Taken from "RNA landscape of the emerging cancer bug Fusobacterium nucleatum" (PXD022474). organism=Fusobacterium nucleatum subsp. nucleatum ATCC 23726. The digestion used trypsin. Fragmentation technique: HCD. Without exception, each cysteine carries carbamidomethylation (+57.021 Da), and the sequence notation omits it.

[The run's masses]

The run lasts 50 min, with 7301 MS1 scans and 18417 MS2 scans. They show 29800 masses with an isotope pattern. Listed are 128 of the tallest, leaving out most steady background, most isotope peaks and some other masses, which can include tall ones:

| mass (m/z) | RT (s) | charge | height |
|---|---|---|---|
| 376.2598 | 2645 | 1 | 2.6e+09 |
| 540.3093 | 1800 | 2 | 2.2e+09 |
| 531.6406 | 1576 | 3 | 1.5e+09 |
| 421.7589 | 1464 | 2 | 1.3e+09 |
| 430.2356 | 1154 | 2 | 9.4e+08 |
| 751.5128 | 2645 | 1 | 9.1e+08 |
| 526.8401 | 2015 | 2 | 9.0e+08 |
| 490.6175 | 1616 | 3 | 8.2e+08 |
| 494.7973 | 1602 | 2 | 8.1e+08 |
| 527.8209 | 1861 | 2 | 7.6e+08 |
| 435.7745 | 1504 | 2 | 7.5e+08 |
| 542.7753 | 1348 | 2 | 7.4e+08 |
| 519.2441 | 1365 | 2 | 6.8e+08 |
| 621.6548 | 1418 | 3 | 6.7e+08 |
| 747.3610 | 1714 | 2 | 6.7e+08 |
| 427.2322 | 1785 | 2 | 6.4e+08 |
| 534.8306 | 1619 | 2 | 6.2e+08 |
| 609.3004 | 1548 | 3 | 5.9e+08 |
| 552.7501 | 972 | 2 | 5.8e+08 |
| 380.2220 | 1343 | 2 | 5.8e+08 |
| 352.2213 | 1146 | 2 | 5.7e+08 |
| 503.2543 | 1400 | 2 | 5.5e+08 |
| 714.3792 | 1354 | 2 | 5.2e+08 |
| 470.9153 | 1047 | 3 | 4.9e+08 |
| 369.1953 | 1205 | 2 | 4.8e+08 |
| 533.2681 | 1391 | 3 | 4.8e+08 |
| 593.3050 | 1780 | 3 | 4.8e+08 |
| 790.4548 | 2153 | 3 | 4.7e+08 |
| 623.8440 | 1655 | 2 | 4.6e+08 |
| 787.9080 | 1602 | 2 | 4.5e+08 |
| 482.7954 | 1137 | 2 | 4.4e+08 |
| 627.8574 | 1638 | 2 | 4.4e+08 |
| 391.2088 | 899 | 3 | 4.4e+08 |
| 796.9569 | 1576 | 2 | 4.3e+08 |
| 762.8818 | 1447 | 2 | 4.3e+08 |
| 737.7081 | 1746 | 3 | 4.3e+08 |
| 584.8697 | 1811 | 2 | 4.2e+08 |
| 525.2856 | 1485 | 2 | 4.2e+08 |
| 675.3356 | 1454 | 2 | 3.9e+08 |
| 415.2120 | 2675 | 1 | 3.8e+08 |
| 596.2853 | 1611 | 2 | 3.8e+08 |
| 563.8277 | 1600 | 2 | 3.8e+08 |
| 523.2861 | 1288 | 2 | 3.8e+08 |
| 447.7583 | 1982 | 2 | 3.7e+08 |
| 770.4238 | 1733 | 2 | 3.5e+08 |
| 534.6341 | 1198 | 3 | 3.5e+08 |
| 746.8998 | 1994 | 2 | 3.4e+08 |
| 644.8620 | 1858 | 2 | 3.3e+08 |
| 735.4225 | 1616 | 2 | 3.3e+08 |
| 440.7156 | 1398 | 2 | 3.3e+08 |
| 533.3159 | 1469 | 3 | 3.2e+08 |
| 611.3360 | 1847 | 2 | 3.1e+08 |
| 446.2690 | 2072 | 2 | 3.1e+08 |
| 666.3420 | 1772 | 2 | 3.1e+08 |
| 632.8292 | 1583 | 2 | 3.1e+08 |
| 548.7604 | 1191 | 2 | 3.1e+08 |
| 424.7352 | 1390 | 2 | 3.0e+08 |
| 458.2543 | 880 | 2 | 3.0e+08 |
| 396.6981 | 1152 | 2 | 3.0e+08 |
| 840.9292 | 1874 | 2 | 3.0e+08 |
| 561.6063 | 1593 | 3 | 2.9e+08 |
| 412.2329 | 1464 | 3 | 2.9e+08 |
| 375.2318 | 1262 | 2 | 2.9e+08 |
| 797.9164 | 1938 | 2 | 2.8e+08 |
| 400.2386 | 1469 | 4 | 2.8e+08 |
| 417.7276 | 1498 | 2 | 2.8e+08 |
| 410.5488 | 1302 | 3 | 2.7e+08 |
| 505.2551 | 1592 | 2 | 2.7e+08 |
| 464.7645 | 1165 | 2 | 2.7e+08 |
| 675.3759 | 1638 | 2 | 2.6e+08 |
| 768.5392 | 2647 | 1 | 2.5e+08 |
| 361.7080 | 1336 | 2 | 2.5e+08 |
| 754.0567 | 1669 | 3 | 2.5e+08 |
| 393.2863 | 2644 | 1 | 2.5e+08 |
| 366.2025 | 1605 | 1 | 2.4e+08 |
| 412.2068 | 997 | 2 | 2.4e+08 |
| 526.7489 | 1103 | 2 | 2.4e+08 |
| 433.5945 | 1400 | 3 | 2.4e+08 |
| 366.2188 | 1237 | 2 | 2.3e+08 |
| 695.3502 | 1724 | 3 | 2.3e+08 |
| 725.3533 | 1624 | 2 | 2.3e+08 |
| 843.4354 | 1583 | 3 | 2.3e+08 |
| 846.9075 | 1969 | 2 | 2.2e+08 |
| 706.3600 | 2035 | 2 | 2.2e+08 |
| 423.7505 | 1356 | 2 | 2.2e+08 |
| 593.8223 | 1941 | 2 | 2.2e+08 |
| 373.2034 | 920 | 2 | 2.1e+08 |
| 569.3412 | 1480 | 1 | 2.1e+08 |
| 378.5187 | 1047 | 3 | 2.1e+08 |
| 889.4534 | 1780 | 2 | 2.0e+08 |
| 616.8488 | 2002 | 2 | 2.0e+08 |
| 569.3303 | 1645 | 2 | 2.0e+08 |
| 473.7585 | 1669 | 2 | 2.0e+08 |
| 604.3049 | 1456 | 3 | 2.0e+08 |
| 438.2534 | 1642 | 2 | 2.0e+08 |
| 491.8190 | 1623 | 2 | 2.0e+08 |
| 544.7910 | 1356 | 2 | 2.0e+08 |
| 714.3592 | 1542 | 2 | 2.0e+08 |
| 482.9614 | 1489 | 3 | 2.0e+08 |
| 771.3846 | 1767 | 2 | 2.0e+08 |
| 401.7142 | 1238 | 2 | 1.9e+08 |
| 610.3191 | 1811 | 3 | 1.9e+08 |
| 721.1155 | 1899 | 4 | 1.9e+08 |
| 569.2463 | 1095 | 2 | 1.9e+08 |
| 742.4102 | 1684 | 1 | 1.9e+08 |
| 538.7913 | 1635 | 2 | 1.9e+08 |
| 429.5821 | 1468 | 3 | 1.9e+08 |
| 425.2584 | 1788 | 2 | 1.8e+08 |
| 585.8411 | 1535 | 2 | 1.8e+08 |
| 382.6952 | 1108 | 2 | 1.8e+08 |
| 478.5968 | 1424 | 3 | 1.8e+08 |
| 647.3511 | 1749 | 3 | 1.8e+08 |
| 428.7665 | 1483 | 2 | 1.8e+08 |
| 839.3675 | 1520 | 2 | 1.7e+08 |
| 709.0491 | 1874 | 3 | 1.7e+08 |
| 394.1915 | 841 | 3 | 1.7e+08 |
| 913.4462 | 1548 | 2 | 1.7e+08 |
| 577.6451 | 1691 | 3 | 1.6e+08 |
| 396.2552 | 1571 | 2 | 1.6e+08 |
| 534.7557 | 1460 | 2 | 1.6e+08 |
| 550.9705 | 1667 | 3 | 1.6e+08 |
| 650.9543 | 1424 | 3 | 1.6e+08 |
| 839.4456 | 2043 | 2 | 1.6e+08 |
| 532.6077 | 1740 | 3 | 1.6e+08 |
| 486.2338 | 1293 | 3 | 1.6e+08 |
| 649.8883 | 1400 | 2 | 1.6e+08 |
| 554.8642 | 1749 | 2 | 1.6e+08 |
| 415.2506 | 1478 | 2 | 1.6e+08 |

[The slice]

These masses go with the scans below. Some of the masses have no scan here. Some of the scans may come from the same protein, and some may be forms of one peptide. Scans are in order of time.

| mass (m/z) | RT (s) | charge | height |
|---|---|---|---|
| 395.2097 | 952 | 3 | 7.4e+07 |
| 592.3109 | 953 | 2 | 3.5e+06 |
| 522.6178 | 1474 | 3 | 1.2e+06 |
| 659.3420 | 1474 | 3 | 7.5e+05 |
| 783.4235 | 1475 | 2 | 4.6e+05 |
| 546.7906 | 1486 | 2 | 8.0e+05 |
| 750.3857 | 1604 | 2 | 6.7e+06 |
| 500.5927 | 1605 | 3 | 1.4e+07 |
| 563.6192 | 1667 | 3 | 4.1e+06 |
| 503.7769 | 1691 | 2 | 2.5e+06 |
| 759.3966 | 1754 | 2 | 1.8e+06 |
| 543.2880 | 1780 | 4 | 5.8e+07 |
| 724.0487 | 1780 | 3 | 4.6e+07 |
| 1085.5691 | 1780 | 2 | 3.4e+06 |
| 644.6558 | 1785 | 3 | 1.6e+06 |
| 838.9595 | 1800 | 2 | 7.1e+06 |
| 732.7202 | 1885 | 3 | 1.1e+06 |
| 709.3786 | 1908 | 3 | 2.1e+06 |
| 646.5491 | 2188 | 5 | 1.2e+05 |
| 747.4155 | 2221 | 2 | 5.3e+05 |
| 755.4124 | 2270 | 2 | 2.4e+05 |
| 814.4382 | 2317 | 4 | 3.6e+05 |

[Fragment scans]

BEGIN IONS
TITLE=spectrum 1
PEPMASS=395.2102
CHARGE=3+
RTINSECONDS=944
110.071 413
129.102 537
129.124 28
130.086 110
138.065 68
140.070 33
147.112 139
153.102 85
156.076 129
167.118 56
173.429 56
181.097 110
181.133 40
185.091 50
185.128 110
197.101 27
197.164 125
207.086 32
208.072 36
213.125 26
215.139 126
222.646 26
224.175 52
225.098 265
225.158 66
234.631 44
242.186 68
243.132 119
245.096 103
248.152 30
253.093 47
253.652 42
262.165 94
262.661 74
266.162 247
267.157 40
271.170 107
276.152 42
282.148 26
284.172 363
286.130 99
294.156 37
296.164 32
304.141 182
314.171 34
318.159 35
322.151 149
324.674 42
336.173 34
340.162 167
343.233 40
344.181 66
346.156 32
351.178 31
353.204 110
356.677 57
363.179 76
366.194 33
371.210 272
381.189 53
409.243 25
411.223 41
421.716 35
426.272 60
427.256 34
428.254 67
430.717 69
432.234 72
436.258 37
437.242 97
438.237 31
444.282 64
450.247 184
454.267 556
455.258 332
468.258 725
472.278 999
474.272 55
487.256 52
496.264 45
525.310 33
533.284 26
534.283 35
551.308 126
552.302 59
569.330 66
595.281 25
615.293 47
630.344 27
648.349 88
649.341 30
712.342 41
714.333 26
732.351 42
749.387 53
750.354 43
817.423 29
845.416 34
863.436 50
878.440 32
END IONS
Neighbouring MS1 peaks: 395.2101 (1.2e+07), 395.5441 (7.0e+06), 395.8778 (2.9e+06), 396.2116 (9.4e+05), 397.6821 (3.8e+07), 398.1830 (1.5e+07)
Assignments: 472.278 b4, 468.258 y4, 454.267 b4-H2O, 129.102 y1-H2O, 110.071 immonium H, 284.172 y2, 225.098 internal SH, 266.162 y2-H2O, 450.247 y4-H2O, 304.141 internal PSH-H2O, 322.151 internal PSH, 147.112 y1, 130.086 y1-NH3, 245.096 internal PM(ox), 648.349 y6-CH4SO, 242.186 b2, 225.158 b2-NH3, 344.181 internal LET, 569.330 b5, 444.282 a4, 552.302 b5-NH3, 356.677 y6 2+, 224.175 b2-H2O, 185.091 internal PS, 615.293 y5, 234.631 y4 2+, 712.342 y6, 343.233 a3, 878.440 y8-CH4SO, 207.086 internal SH-H2O
Suggested sequence: KLETPM(ox)PSHK
Probability correct: 99%
Protein: Acetate kinase (ackA, Q8RED7)

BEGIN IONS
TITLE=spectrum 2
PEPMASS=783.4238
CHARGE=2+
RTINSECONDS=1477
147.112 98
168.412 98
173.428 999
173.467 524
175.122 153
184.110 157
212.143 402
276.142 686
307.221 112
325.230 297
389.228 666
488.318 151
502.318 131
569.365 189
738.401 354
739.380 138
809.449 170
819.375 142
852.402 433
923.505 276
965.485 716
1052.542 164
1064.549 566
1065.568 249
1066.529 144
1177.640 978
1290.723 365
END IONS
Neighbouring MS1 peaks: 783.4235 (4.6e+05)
Assignments: 1177.640 y11, 965.485 y9, 276.142 b2, 389.228 b3, 1064.549 y10, 852.402 y8, 212.143 b2-CH4SO, 1290.723 y12, 325.230 b3-CH4SO, 502.318 b4, 147.112 y1
Suggested sequence: M(ox)KILVINCGSSSLK
Probability correct: 90%
Protein: Acetate kinase (ackA, Q8RED7)

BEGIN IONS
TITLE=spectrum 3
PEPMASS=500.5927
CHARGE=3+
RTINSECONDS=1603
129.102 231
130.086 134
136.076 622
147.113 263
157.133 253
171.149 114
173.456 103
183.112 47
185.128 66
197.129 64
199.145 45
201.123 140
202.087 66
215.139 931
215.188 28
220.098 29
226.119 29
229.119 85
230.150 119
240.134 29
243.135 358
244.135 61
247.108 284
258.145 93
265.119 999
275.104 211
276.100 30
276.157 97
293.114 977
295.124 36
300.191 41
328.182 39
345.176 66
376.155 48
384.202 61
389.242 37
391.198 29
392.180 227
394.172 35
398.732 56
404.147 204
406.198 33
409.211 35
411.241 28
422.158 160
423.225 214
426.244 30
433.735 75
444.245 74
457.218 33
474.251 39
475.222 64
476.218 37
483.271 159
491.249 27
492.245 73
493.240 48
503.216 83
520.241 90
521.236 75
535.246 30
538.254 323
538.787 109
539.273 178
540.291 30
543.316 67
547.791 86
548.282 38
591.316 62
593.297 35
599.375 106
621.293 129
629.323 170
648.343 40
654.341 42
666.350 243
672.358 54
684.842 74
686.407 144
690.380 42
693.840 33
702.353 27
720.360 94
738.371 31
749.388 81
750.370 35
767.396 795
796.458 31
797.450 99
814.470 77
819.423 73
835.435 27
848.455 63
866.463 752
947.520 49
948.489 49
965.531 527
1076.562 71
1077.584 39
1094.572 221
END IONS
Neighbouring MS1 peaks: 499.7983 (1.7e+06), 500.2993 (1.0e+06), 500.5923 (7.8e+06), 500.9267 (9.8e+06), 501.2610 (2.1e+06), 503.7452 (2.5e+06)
Assignments: 265.119 internal EY-CO, 293.114 internal EY, 215.139 a2, 767.396 y6, 866.463 y7, 136.076 immonium Y, 965.531 y8, 243.135 b2, 538.254 y4, 147.113 y1, 666.350 y5, 129.102 y1-H2O, 392.180 internal YEV, 1094.572 y9, 423.225 y3, 275.104 internal EY-H2O, 404.147 internal EYE-H2O, 539.273 b9 2+, 629.323 y10 2+, 422.158 internal EYE, 483.271 y8 2+, 201.123 internal VT, 130.086 y1-NH3, 230.150 internal TK, 171.149 internal VV-CO, 538.787 y9-H2O 2+, 276.157 y2, 258.145 y2-H2O, 520.241 y4-H2O, 547.791 y9 2+, 229.119 internal EV, 749.388 y6-H2O, 433.735 y7 2+, 684.842 y11-H2O 2+, 444.245 internal VTKD, 492.245 internal TKDF, 1076.562 y9-H2O, 345.176 internal TKD, 848.455 y7-H2O, 384.202 y6 2+, 947.520 y8-H2O, 183.112 internal VT-H2O, 199.145 internal VV, 300.191 internal VVT, 648.343 y5-H2O, 750.370 y6-NH3, 406.198 b3, 693.840 y11 2+, 535.246 b4, 391.198 internal KDF, 491.249 internal YEVV
Suggested sequence: LEYEVVTKDFEK
Probability correct: 99%
Protein: a variant or close relative of Acetate kinase (ackA, Q8RED7)
Further peaks fit a co-eluting peptide: ALQSPLLEK [z=2] - 185.128 b2, 389.242 y3, 599.375 y5, 686.407 y6, 814.470 y7

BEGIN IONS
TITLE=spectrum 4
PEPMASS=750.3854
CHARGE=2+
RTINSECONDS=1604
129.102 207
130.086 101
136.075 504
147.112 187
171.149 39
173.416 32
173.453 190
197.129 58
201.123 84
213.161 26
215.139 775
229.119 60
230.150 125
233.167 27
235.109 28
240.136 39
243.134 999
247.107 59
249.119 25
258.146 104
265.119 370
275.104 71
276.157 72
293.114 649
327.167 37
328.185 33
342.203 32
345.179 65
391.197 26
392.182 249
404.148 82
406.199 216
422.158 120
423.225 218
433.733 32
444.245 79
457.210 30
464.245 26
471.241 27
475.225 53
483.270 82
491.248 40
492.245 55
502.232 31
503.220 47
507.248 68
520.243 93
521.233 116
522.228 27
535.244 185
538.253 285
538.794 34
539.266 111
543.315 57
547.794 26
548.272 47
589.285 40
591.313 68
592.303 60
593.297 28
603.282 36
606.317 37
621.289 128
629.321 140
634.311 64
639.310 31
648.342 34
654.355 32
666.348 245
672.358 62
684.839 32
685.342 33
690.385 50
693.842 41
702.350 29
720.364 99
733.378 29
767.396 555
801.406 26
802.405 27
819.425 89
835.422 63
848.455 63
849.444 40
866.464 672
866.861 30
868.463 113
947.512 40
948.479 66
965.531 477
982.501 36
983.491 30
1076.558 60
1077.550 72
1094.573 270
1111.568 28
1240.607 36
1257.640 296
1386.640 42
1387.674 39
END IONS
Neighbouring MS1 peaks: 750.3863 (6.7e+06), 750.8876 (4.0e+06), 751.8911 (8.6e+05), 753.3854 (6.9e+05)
Same neutral mass as scan 3, in a different charge state and at about the same time. Recurring here: scan 3's y7, y7 2+, y8, y8 2+, y9, y9 2+, y10 2+ and y11 2+.
Assignments: 243.134 b2, 215.139 a2, 866.464 y7, 293.114 internal EY, 767.396 y6, 136.075 immonium Y, 965.531 y8, 265.119 internal EY-CO, 1257.640 y10, 538.253 y4, 1094.573 y9, 392.182 internal YEV, 666.348 y5, 423.225 y3, 406.199 b3, 129.102 y1-H2O, 147.112 y1, 535.244 b4, 629.321 y10 2+, 230.150 internal TK, 422.158 internal EYE, 258.146 y2-H2O, 130.086 y1-NH3, 520.243 y4-H2O, 201.123 internal VT, 483.270 y8 2+, 404.148 internal EYE-H2O, 444.245 internal VTKD, 276.157 y2, 1077.550 b9, 275.104 internal EY-H2O, 507.248 a4, 345.179 internal TKD, 634.311 b5, 848.455 y7-H2O, 229.119 internal EV, 1076.558 y9-H2O, 492.245 internal TKDF, 693.842 y11 2+, 849.444 y7-NH3, 491.248 internal YEVV, 327.167 internal TKD-H2O, 606.317 a5, 1240.607 y10-NH3, 648.342 y5-H2O, 685.342 y11-H2O 2+ 13C, 684.839 y11-H2O 2+, 433.733 y7 2+, 733.378 b6, 391.197 internal KDF, 547.794 y9 2+
Suggested sequence: LEYEVVTKDFEK
Probability correct: 99%
Protein: a variant or close relative of Acetate kinase (ackA, Q8RED7)

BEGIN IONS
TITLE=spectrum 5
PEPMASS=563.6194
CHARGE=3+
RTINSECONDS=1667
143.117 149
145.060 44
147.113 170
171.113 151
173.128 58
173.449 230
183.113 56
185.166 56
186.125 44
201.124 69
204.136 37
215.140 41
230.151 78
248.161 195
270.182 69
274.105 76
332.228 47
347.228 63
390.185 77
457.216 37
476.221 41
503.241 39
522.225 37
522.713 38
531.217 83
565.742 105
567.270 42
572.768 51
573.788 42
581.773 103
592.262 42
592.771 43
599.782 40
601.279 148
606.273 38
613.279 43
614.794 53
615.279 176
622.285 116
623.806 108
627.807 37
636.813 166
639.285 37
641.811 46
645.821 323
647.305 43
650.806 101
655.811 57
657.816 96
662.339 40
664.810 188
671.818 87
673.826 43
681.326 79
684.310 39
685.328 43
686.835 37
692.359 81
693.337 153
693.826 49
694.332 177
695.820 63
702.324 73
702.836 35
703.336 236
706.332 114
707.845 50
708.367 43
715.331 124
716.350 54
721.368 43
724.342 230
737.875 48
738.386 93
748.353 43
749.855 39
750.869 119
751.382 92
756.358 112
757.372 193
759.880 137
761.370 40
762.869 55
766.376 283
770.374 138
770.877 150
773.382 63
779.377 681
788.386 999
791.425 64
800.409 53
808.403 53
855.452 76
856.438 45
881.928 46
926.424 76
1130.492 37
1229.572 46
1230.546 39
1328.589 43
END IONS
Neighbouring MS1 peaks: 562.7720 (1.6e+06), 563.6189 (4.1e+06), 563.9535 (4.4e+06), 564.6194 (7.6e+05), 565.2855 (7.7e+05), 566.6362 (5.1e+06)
Assignments: 788.386 y14 2+, 779.377 y14-H2O 2+, 645.821 y11 2+, 703.336 y12 2+, 248.161 y2, 694.332 y12-H2O 2+, 147.113 y1, 636.813 y11-H2O 2+, 171.113 b2, 143.117 a2, 759.880 y13 2+, 750.869 y13-H2O 2+, 622.285 b11 2+, 671.818 b12 2+, 230.151 y2-H2O, 201.124 internal VT, 347.228 y3, 173.128 internal VT-CO, 183.113 internal VT-H2O, 762.869 b14-H2O 2+, 145.060 internal GS, 613.279 y5, 573.788 y9 2+, 215.140 y4-NH3 2+
Suggested sequence: IGIDGSKLEYEVVTK and a calcium ion in place of two protons (+37.947 Da), position not fixed by the fragments
Probability correct: 90%
Protein: a variant or close relative of Acetate kinase (ackA, Q8RED7)

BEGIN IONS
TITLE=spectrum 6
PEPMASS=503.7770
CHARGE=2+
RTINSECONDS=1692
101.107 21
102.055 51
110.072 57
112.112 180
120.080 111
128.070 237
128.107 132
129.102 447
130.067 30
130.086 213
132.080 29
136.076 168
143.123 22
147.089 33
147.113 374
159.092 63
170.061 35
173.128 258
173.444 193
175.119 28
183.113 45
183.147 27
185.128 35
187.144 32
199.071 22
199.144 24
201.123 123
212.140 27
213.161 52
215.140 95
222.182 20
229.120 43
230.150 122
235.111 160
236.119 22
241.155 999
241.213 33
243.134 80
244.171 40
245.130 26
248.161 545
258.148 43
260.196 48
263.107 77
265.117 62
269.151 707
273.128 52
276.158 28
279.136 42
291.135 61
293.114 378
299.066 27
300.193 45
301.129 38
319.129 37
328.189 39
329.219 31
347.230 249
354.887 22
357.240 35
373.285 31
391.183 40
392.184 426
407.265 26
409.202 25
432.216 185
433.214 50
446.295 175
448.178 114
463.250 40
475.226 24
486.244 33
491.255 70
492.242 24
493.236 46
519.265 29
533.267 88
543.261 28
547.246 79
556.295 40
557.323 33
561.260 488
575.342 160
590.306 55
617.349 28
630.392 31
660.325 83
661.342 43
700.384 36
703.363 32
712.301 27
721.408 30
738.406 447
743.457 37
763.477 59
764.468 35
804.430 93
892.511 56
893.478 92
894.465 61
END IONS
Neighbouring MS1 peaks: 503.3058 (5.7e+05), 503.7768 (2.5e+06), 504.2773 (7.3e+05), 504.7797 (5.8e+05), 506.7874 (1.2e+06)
Relative to scan 5, this peptide measures about 682.30 Da lighter. Recurring here: that scan's y1, y2 and y3.
Assignments: 241.155 a2, 269.151 b2, 248.161 y2, 561.260 b4, 129.102 y1-H2O, 738.406 y6, 392.184 internal YEV, 293.114 internal EY, 147.113 y1, 173.128 internal VT-CO, 347.230 y3, 130.086 y1-NH3, 432.216 b3, 112.112 a1, 446.295 y4, 136.076 immonium Y, 575.342 y5, 201.123 internal VT, 230.150 y2-H2O, 215.140 y4-NH3 2+, 660.325 b5, 491.255 internal YEVV, 265.117 internal EY-CO, 102.055 immonium E, 300.193 internal VVT, 183.113 internal VT-H2O, 229.120 internal EV, 328.189 internal EVV, 329.219 y3-H2O, 199.144 internal VV, 101.107 immonium K
Suggested sequence: (+26)-LEYEVVTK
Probability correct: 90%
Protein: a variant or close relative of Acetate kinase (ackA, Q8RED7)

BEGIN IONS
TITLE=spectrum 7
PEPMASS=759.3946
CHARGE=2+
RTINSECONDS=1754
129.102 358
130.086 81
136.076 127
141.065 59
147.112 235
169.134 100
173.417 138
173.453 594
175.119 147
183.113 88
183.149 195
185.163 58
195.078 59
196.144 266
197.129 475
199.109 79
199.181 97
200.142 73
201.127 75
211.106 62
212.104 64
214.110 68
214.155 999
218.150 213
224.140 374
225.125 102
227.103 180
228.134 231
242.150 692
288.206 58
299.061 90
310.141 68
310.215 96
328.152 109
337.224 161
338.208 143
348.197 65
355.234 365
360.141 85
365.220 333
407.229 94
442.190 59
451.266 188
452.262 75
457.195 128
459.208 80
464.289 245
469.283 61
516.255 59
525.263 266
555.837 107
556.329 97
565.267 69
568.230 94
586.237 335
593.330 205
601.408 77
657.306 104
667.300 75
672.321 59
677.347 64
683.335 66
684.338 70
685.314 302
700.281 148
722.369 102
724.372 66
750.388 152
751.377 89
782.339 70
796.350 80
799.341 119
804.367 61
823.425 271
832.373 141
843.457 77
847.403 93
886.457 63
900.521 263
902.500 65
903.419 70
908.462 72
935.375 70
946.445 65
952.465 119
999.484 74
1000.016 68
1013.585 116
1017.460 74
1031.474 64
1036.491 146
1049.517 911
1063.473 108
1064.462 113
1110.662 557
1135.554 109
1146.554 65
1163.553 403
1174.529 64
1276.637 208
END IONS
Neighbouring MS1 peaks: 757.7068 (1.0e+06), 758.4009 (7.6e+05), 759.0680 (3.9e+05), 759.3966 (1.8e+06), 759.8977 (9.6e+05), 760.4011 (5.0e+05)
Assignments: 214.155 a2, 1049.517 y9, 242.150 b2, 1163.553 y10, 224.140 b2-H2O, 355.234 b3, 129.102 y1-H2O, 586.237 internal PETEE, 365.220 y3, 823.425 y7, 525.263 y9 2+, 464.289 y4, 147.112 y1, 228.134 internal IN, 218.150 y2, 1276.637 y11, 593.330 y5, 451.266 b4-H2O, 227.103 internal PE, 337.224 b3-H2O, 750.388 precursor-H2O 2+, 1036.491 b9-H2O, 338.208 b3-NH3, 457.195 internal PETE, 952.465 y8, 1135.554 b10-H2O, 328.152 internal PET, 225.125 b2-NH3, 722.369 y6, 360.141 internal ETE, 130.086 y1-NH3, 459.208 internal TEEV, 199.109 internal PE-CO, 201.127 y2-NH3, 310.141 internal PET-H2O, 348.197 y3-NH3, 212.104 internal NP, 469.283 b4, 516.255 y9-H2O 2+, 442.190 internal NPET
Suggested sequence: QLINPETEEVFAK
Probability correct: 99%
Protein: Acetate kinase (ackA, Q8RED7)

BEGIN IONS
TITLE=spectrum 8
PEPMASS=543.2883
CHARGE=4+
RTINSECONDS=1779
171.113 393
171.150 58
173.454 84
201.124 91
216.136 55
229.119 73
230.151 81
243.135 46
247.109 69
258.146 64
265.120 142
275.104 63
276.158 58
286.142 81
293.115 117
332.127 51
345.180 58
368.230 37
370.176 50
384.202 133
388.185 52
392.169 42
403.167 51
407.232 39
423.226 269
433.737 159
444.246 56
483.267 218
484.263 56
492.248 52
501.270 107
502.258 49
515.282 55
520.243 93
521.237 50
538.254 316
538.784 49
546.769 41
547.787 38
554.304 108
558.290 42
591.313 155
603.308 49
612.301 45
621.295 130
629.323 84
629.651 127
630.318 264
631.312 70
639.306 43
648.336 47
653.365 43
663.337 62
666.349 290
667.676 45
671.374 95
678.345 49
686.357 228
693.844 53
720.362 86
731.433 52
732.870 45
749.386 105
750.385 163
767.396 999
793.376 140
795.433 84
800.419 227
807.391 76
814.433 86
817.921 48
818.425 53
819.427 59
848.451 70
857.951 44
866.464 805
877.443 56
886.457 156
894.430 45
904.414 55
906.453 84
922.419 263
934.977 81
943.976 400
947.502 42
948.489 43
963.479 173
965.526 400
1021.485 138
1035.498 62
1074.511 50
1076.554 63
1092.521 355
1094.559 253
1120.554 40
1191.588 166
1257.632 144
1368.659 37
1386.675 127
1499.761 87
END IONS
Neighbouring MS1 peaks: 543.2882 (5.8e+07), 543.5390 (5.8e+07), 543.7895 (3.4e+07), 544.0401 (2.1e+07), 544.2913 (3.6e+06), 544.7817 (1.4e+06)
Compared with scan 3, this peptide measures about 670.37 Da heavier. Recurring here: scan 3's y7, y7 2+, y8, y8 2+, y9, y9 2+, y10 2+ and y11 2+. Moved by the same mass: scan 3's b3 to 1076.554 (b10 here).
Assignments: 767.396 y6, 866.464 y7, 943.976 y16 2+, 965.526 y8, 171.113 b2, 538.254 y4, 666.349 y5, 423.226 y3, 1094.559 y9, 686.357 y18 3+, 483.267 y8 2+, 750.385 y12 2+, 433.737 y7 2+, 886.457 y15 2+, 591.313 y15 3+, 1257.632 y10, 265.120 internal EY-CO, 384.202 y6 2+, 629.651 y16 3+, 1386.675 y11, 293.115 internal EY, 749.386 y6-H2O, 671.374 b7, 520.243 y4-H2O, 201.124 internal VT, 1499.761 y12, 814.433 y13 2+, 629.323 y10 2+, 934.977 y16-H2O 2+, 230.151 internal TK, 286.142 internal GID, 229.119 internal ID, 848.451 y7-H2O, 258.146 y2-H2O, 1076.554 b10, 275.104 internal EY-H2O, 276.158 y2, 345.180 internal TKD, 444.246 internal VTKD, 877.443 y15-H2O 2+, 216.136 internal SK, 693.844 y11 2+, 388.185 internal DGSK, 492.248 internal TKDF, 538.784 b10 2+, 603.308 b11 2+, 648.336 y5-H2O, 243.135 internal LE, 857.951 y14 2+, 653.365 b7-H2O, 948.489 y8-NH3, 947.502 y8-H2O, 547.787 y9 2+, 1368.659 y11-H2O
Suggested sequence: IGIDGSKLEYEVVTKDFEK
Probability correct: 99%
Protein: a variant or close relative of Acetate kinase (ackA, Q8RED7)

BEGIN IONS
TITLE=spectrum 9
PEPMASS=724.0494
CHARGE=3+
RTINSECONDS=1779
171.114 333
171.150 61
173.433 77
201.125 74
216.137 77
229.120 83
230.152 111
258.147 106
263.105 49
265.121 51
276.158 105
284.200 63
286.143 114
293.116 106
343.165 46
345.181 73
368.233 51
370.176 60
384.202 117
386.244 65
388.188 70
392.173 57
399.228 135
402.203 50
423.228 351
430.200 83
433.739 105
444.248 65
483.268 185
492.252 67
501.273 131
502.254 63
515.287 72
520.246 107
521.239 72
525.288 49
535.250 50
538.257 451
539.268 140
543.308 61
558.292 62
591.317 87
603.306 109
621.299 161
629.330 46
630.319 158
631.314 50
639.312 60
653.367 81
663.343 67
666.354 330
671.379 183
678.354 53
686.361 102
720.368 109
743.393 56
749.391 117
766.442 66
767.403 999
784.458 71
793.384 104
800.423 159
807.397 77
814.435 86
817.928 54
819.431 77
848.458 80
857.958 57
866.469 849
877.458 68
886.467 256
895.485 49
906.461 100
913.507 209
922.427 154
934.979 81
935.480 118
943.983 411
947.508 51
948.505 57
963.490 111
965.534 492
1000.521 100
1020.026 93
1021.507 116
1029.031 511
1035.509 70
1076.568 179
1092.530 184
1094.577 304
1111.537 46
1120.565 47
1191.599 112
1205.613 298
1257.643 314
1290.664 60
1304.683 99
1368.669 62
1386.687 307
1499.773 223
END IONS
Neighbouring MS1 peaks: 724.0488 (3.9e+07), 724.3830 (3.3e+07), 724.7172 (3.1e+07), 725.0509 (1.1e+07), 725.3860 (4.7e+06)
Same neutral mass as scan 8, in a different charge state and at about the same time. Shared peaks include that scan's y10 2+, y11, y12, y13 2+, y14 2+, y15 2+, y16 2+ and y18 3+.
Assignments: 767.403 y6, 866.469 y7, 1029.031 y18 2+, 965.534 y8, 538.257 y4, 943.983 y16 2+, 423.228 y3, 171.114 b2, 666.354 y5, 1257.643 y10, 1386.687 y11, 1094.577 y9, 1205.613 b11, 886.467 y15 2+, 1499.773 y12, 913.507 b9, 483.268 y8 2+, 671.379 b7, 1076.568 b10, 399.228 b4, 935.480 y16-NH3 2+, 749.391 y6-H2O, 384.202 y6 2+, 286.143 internal GID, 230.152 internal TK, 603.306 b11 2+, 520.246 y4-H2O, 258.147 y2-H2O, 293.116 internal EY, 276.158 y2, 433.739 y7 2+, 686.361 y18 3+, 1000.521 y17 2+, 1304.683 b12, 1020.026 y18-H2O 2+, 814.435 y13 2+, 229.120 internal ID, 653.367 b7-H2O, 934.979 y16-H2O 2+, 848.458 y7-H2O, 216.137 internal SK, 201.125 internal VT, 345.181 internal TKD, 784.458 b8, 388.188 internal DGSK, 877.458 y15-H2O 2+, 492.252 internal TKDF, 766.442 b8-H2O, 444.248 internal VTKD, 386.244 internal GSKL, 284.200 b3, 1368.669 y11-H2O, 857.958 y14 2+, 948.505 y8-NH3, 265.121 internal EY-CO, 947.508 y8-H2O, 263.105 internal DF, 895.485 b9-H2O, 629.330 y10 2+, 343.165 internal GIDG
Suggested sequence: IGIDGSKLEYEVVTKDFEK
Probability correct: 99%
Protein: a variant or close relative of Acetate kinase (ackA, Q8RED7)

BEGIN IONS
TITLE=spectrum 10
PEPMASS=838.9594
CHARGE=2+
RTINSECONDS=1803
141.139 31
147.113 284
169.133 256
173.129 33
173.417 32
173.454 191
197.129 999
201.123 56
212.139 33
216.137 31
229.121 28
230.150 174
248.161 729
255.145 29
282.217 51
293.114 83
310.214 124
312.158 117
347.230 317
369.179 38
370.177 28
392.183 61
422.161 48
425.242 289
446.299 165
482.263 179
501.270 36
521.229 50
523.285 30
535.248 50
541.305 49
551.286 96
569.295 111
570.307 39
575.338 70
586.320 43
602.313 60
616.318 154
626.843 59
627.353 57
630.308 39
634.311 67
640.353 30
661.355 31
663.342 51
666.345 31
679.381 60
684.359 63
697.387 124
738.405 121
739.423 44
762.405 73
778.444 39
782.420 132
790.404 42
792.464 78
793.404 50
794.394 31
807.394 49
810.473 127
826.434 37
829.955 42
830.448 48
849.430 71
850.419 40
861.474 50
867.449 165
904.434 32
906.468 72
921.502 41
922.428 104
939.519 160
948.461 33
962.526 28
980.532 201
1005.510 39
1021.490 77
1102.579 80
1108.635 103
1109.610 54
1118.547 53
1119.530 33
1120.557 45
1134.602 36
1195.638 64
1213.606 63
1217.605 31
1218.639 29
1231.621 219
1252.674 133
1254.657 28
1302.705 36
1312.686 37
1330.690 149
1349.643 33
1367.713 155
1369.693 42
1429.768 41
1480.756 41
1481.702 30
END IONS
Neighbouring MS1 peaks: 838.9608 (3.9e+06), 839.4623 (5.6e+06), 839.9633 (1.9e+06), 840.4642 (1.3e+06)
Compared with scan 6, this peptide measures about 670.36 Da heavier. The peaks in common include that scan's y1, y2, y3, y4, y5 and y6. Moved by the same mass: that scan's b2 to 939.519 (b9 here), b3 to 1102.579 (b10 here), b4 to 1231.621 (b11 here), b5 to 1330.690 (b12 here).
Assignments: 197.129 b2, 248.161 y2, 347.230 y3, 425.242 b4, 147.113 y1, 169.133 a2, 1231.621 b11, 980.532 y8, 482.263 b5, 230.150 y2-H2O, 867.449 y7, 446.299 y4, 939.519 b9, 1367.713 y12, 616.318 b11 2+, 1330.690 b12, 1252.674 y11, 810.473 b8, 310.214 b3, 697.387 b7, 738.405 y6, 569.295 b6, 1108.635 y9, 551.286 b6-H2O, 293.114 internal EY, 1102.579 b10, 792.464 b8-H2O, 849.430 y7-H2O, 575.338 y5, 1213.606 b11-H2O, 684.359 y12 2+, 392.183 internal YEV, 679.381 b7-H2O, 626.843 y11 2+, 201.123 internal VT, 282.217 a3, 521.229 internal EYEV, 830.448 precursor-NH3 2+, 829.955 precursor-H2O 2+, 1429.768 b13, 921.502 b9-H2O, 850.419 y7-NH3, 1312.686 b12-H2O, 1302.705 a12, 173.129 internal VT-CO, 216.137 internal SK, 229.121 internal ID, 962.526 y8-H2O
Suggested sequence: (+26)-IGIDGSKLEYEVVTK
Probability correct: 80%
Competing matches: another sequence or form 20%
Protein: a variant or close relative of Acetate kinase (ackA, Q8RED7), if the peptide is right

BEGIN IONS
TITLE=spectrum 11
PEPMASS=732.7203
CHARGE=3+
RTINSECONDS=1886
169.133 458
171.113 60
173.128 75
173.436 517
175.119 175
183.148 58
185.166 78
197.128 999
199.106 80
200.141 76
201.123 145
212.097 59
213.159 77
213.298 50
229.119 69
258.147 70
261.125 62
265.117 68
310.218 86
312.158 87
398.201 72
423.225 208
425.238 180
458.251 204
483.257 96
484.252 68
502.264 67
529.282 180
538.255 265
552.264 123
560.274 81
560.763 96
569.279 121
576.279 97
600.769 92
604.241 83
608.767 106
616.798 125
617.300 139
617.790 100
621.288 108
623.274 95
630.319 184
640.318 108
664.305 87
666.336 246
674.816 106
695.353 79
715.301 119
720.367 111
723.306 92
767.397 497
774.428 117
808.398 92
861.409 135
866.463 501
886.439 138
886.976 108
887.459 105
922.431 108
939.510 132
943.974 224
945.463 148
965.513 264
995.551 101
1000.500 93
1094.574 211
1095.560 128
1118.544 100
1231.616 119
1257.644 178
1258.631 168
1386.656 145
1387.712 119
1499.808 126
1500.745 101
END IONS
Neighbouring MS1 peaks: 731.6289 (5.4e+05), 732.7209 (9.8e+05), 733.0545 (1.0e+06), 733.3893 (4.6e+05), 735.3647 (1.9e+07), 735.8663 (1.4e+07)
Against scan 9, the neutral mass is about 26.01 Da heavier. The peaks in common include scan 9's y4, y6, y7, y8, y9, y10, y16 2+ and y17 2+. Shifted by that mass: scan 9's b2 to 197.128, b3 to 310.218, b4 to 425.238, b9 to 939.510, b11 to 1231.616.
Assignments: 197.128 b2, 866.463 y7, 767.397 y6, 169.133 a2, 538.255 y4, 965.513 y8, 666.336 y5, 943.974 y16 2+, 1094.574 y9, 423.225 y3, 425.238 b4, 1257.644 y10, 1386.656 y11, 201.123 internal VT, 939.510 b9, 1231.616 b11, 887.459 b16 2+, 1000.500 y17 2+, 310.218 b3, 173.128 internal VT-CO, 258.147 y2-H2O, 229.119 internal ID, 171.113 internal GI
Suggested sequence: (+26)-IGIDGSKLEYEVVTKDFEK
Probability correct: 85%
Competing matches: another sequence or form 15%
Protein: a variant or close relative of Acetate kinase (ackA, Q8RED7)

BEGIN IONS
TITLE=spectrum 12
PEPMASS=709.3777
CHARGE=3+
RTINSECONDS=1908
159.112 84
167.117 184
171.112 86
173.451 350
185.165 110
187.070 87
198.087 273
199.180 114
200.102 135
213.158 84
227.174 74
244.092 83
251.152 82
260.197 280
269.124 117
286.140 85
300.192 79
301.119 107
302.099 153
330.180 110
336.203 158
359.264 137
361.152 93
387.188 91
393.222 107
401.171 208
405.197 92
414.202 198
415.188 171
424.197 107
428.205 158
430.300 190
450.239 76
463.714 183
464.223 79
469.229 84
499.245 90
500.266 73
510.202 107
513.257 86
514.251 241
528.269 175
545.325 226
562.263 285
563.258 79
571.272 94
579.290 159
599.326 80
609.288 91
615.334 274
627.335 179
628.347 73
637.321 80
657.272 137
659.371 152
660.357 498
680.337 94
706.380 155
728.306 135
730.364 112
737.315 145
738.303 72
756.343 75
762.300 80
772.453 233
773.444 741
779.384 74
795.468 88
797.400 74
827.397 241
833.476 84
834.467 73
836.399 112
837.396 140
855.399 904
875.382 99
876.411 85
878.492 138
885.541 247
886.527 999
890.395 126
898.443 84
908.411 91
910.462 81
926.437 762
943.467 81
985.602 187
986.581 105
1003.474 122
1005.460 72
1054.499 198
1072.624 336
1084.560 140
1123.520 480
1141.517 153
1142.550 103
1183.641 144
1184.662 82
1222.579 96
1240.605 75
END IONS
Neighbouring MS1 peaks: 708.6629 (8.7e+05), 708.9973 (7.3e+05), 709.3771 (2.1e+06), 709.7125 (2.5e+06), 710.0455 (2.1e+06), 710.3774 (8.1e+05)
Assignments: 886.527 y8, 855.399 b8, 926.437 b9, 773.444 y7, 660.357 y6, 1123.520 b11-H2O, 1072.624 y10, 562.263 b11-H2O 2+, 260.197 y2, 545.325 y5, 1054.499 b10, 430.300 y4, 985.602 y9, 463.714 b9 2+, 579.290 b6, 336.203 b3, 428.205 b8 2+, 1141.517 b11, 302.099 internal N(deam)DA, 1183.641 y11-NH3, 837.396 b8-H2O, 359.264 y3, 200.102 internal AQ, 199.180 internal LI-CO, 185.165 internal VL-CO, 393.222 b4, 1222.579 b12-H2O, 571.272 b11 2+, 908.411 b9-H2O, 187.070 internal GE, 171.112 internal AV, 286.140 internal DAV, 898.443 a9, 213.158 internal VL, 244.092 internal GGE, 300.192 internal SVL, 450.239 b5, 1240.605 b12, 227.174 internal LI
Suggested sequence: VVHGGEEFAQSVLIN(deam)DAVLK
Probability correct: 98%
Protein: Acetate kinase (ackA, Q8RED7)

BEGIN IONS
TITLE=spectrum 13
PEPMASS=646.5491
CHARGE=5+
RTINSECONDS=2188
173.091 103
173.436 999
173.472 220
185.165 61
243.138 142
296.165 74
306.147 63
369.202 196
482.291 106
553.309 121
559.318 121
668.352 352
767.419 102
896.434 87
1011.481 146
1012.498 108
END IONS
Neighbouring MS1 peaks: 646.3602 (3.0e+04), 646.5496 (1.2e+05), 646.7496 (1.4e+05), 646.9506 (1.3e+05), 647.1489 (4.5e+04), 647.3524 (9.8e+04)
Assignments: 668.352 y6, 369.202 y3, 1011.481 y9, 553.309 b10 2+, 482.291 y4, 173.091 a2, 767.419 y7, 296.165 b3-H2O
Suggested sequence: EALELVISHLTDKEIGVIASVDEVDAIGHR
Probability correct: 60%
Competing matches: another sequence or form 40%
Protein: Acetate kinase (ackA, Q8RED7), if the peptide is right

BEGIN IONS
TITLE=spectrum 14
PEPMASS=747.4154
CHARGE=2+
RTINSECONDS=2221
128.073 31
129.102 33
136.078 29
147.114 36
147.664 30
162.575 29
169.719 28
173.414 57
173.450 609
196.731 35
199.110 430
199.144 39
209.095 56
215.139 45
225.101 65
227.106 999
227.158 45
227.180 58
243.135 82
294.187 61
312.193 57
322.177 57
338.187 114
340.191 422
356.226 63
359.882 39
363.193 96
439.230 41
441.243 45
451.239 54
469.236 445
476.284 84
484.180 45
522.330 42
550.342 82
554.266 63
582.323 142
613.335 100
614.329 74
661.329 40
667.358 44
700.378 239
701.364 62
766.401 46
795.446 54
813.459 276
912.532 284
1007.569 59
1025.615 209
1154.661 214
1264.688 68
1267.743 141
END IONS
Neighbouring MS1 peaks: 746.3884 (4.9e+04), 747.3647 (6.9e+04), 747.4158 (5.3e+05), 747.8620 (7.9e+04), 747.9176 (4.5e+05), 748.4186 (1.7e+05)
Assignments: 227.106 b2, 469.236 b4, 199.110 a2, 340.191 b3, 912.532 y8, 813.459 y7, 700.378 y6, 1154.661 y10, 1025.615 y9, 582.323 b5, 1267.743 y11, 338.187 internal ISH, 613.335 y5, 363.193 y3, 476.284 y4, 225.101 internal SH, 356.226 internal LEL, 312.193 a3, 209.095 b2-H2O, 795.446 y7-H2O, 441.243 a4, 147.114 y1, 128.073 a1
Suggested sequence: (+26)-EALELVISHLTDK
Probability correct: 90%
Protein: Acetate kinase (ackA, Q8RED7)

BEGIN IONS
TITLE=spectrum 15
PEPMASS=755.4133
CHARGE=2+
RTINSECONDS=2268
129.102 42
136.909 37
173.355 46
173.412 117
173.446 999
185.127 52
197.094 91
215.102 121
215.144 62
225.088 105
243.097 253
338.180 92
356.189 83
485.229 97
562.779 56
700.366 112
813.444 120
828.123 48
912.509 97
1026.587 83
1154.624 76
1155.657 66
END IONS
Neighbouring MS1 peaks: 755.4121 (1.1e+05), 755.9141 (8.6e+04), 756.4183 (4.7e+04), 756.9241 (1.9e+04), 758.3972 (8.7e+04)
Against scan 14, this peptide measures about 16.00 Da heavier. Shared peaks include that scan's y6 and y7. Moved by the same mass: scan 14's b2 to 243.097, b3 to 356.189, b4 to 485.229.
Assignments: 243.097 b2, 215.102 a2, 813.444 y7, 700.366 y6, 225.088 b2-H2O, 485.229 b4, 912.509 y8, 338.180 internal ISH, 356.189 b3, 1154.624 y10, 129.102 y1-H2O
Suggested sequence: (ac)-EALELVISHLTDK
Probability correct: 85%
Competing matches: another sequence or form 15%
Protein: Acetate kinase (ackA, Q8RED7)

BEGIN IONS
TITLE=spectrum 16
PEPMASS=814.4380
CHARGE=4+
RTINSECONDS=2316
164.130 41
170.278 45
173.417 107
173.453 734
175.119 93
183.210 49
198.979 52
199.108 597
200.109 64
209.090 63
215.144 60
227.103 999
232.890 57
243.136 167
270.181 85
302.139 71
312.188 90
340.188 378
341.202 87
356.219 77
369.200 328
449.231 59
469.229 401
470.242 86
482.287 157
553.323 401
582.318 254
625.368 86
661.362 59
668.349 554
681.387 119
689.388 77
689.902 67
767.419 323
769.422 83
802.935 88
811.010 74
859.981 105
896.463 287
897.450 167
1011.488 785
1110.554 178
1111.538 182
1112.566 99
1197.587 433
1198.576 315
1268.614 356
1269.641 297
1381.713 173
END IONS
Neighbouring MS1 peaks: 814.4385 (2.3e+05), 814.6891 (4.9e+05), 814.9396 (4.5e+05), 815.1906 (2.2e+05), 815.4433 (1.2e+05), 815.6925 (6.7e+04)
Against scan 14, this peptide measures about 1760.91 Da heavier. Shared peaks include scan 14's b2, b3, b4 and b5.
Assignments: 227.103 b2, 1011.488 y9, 199.108 a2, 668.349 y6, 1197.587 y11, 469.229 b4, 553.323 y5, 340.188 b3, 1268.614 y12, 369.200 y3, 767.419 y7, 896.463 y8, 582.318 b5, 1110.554 y10, 1381.713 y13, 243.136 internal LE, 482.287 y4, 681.387 b6, 175.119 y1, 312.188 a3, 802.935 b14 2+, 270.181 internal IGV, 356.219 internal LEL, 209.090 b2-H2O
Suggested sequence: (+26)-EALELVISHLTDKEIGVIASVDEVDAIGHR
Probability correct: 90%
Protein: Acetate kinase (ackA, Q8RED7)

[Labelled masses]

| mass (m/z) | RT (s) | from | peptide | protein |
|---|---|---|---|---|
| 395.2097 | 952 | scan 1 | KLETPM(ox)PSHK | ackA |
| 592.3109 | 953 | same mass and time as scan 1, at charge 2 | KLETPM(ox)PSHK | ackA |
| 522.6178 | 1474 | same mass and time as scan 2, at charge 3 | M(ox)KILVINCGSSSLK | ackA |
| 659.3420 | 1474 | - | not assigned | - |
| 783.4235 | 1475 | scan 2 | M(ox)KILVINCGSSSLK | ackA |
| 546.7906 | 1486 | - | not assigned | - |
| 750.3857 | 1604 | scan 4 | LEYEVVTKDFEK | a variant or close relative of ackA |
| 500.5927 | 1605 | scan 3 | LEYEVVTKDFEK | a variant or close relative of ackA |
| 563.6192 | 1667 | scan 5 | IGIDGSKLEYEVVTK and a calcium ion in place of two protons (+37.947 Da), position not fixed by the fragments | a variant or close relative of ackA |
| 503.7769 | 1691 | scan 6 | (+26)-LEYEVVTK | a variant or close relative of ackA |
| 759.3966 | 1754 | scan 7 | QLINPETEEVFAK | ackA |
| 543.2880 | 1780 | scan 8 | IGIDGSKLEYEVVTKDFEK | a variant or close relative of ackA |
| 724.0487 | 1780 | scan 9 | IGIDGSKLEYEVVTKDFEK | a variant or close relative of ackA |
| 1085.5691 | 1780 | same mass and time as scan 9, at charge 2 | IGIDGSKLEYEVVTKDFEK | a variant or close relative of ackA |
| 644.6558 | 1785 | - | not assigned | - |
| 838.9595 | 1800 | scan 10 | (+26)-IGIDGSKLEYEVVTK (uncertain) | a variant or close relative of ackA, if the peptide is right |
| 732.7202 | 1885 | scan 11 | (+26)-IGIDGSKLEYEVVTKDFEK | a variant or close relative of ackA |
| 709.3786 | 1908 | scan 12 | VVHGGEEFAQSVLIN(deam)DAVLK | ackA |
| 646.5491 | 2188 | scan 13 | EALELVISHLTDKEIGVIASVDEVDAIGHR (uncertain) | ackA, if the peptide is right |
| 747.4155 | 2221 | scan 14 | (+26)-EALELVISHLTDK | ackA |
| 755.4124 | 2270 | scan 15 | (ac)-EALELVISHLTDK | ackA |
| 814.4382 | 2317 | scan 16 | (+26)-EALELVISHLTDKEIGVIASVDEVDAIGHR | ackA |

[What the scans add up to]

- Scans 1, 2, 3, 4, 5, 6, 7, 8, 9, 11, 12, 14, 15 and 16: 10 peptides of Acetate kinase (ackA, Q8RED7) or of its close relatives. Scans 10 and 13 may belong here too.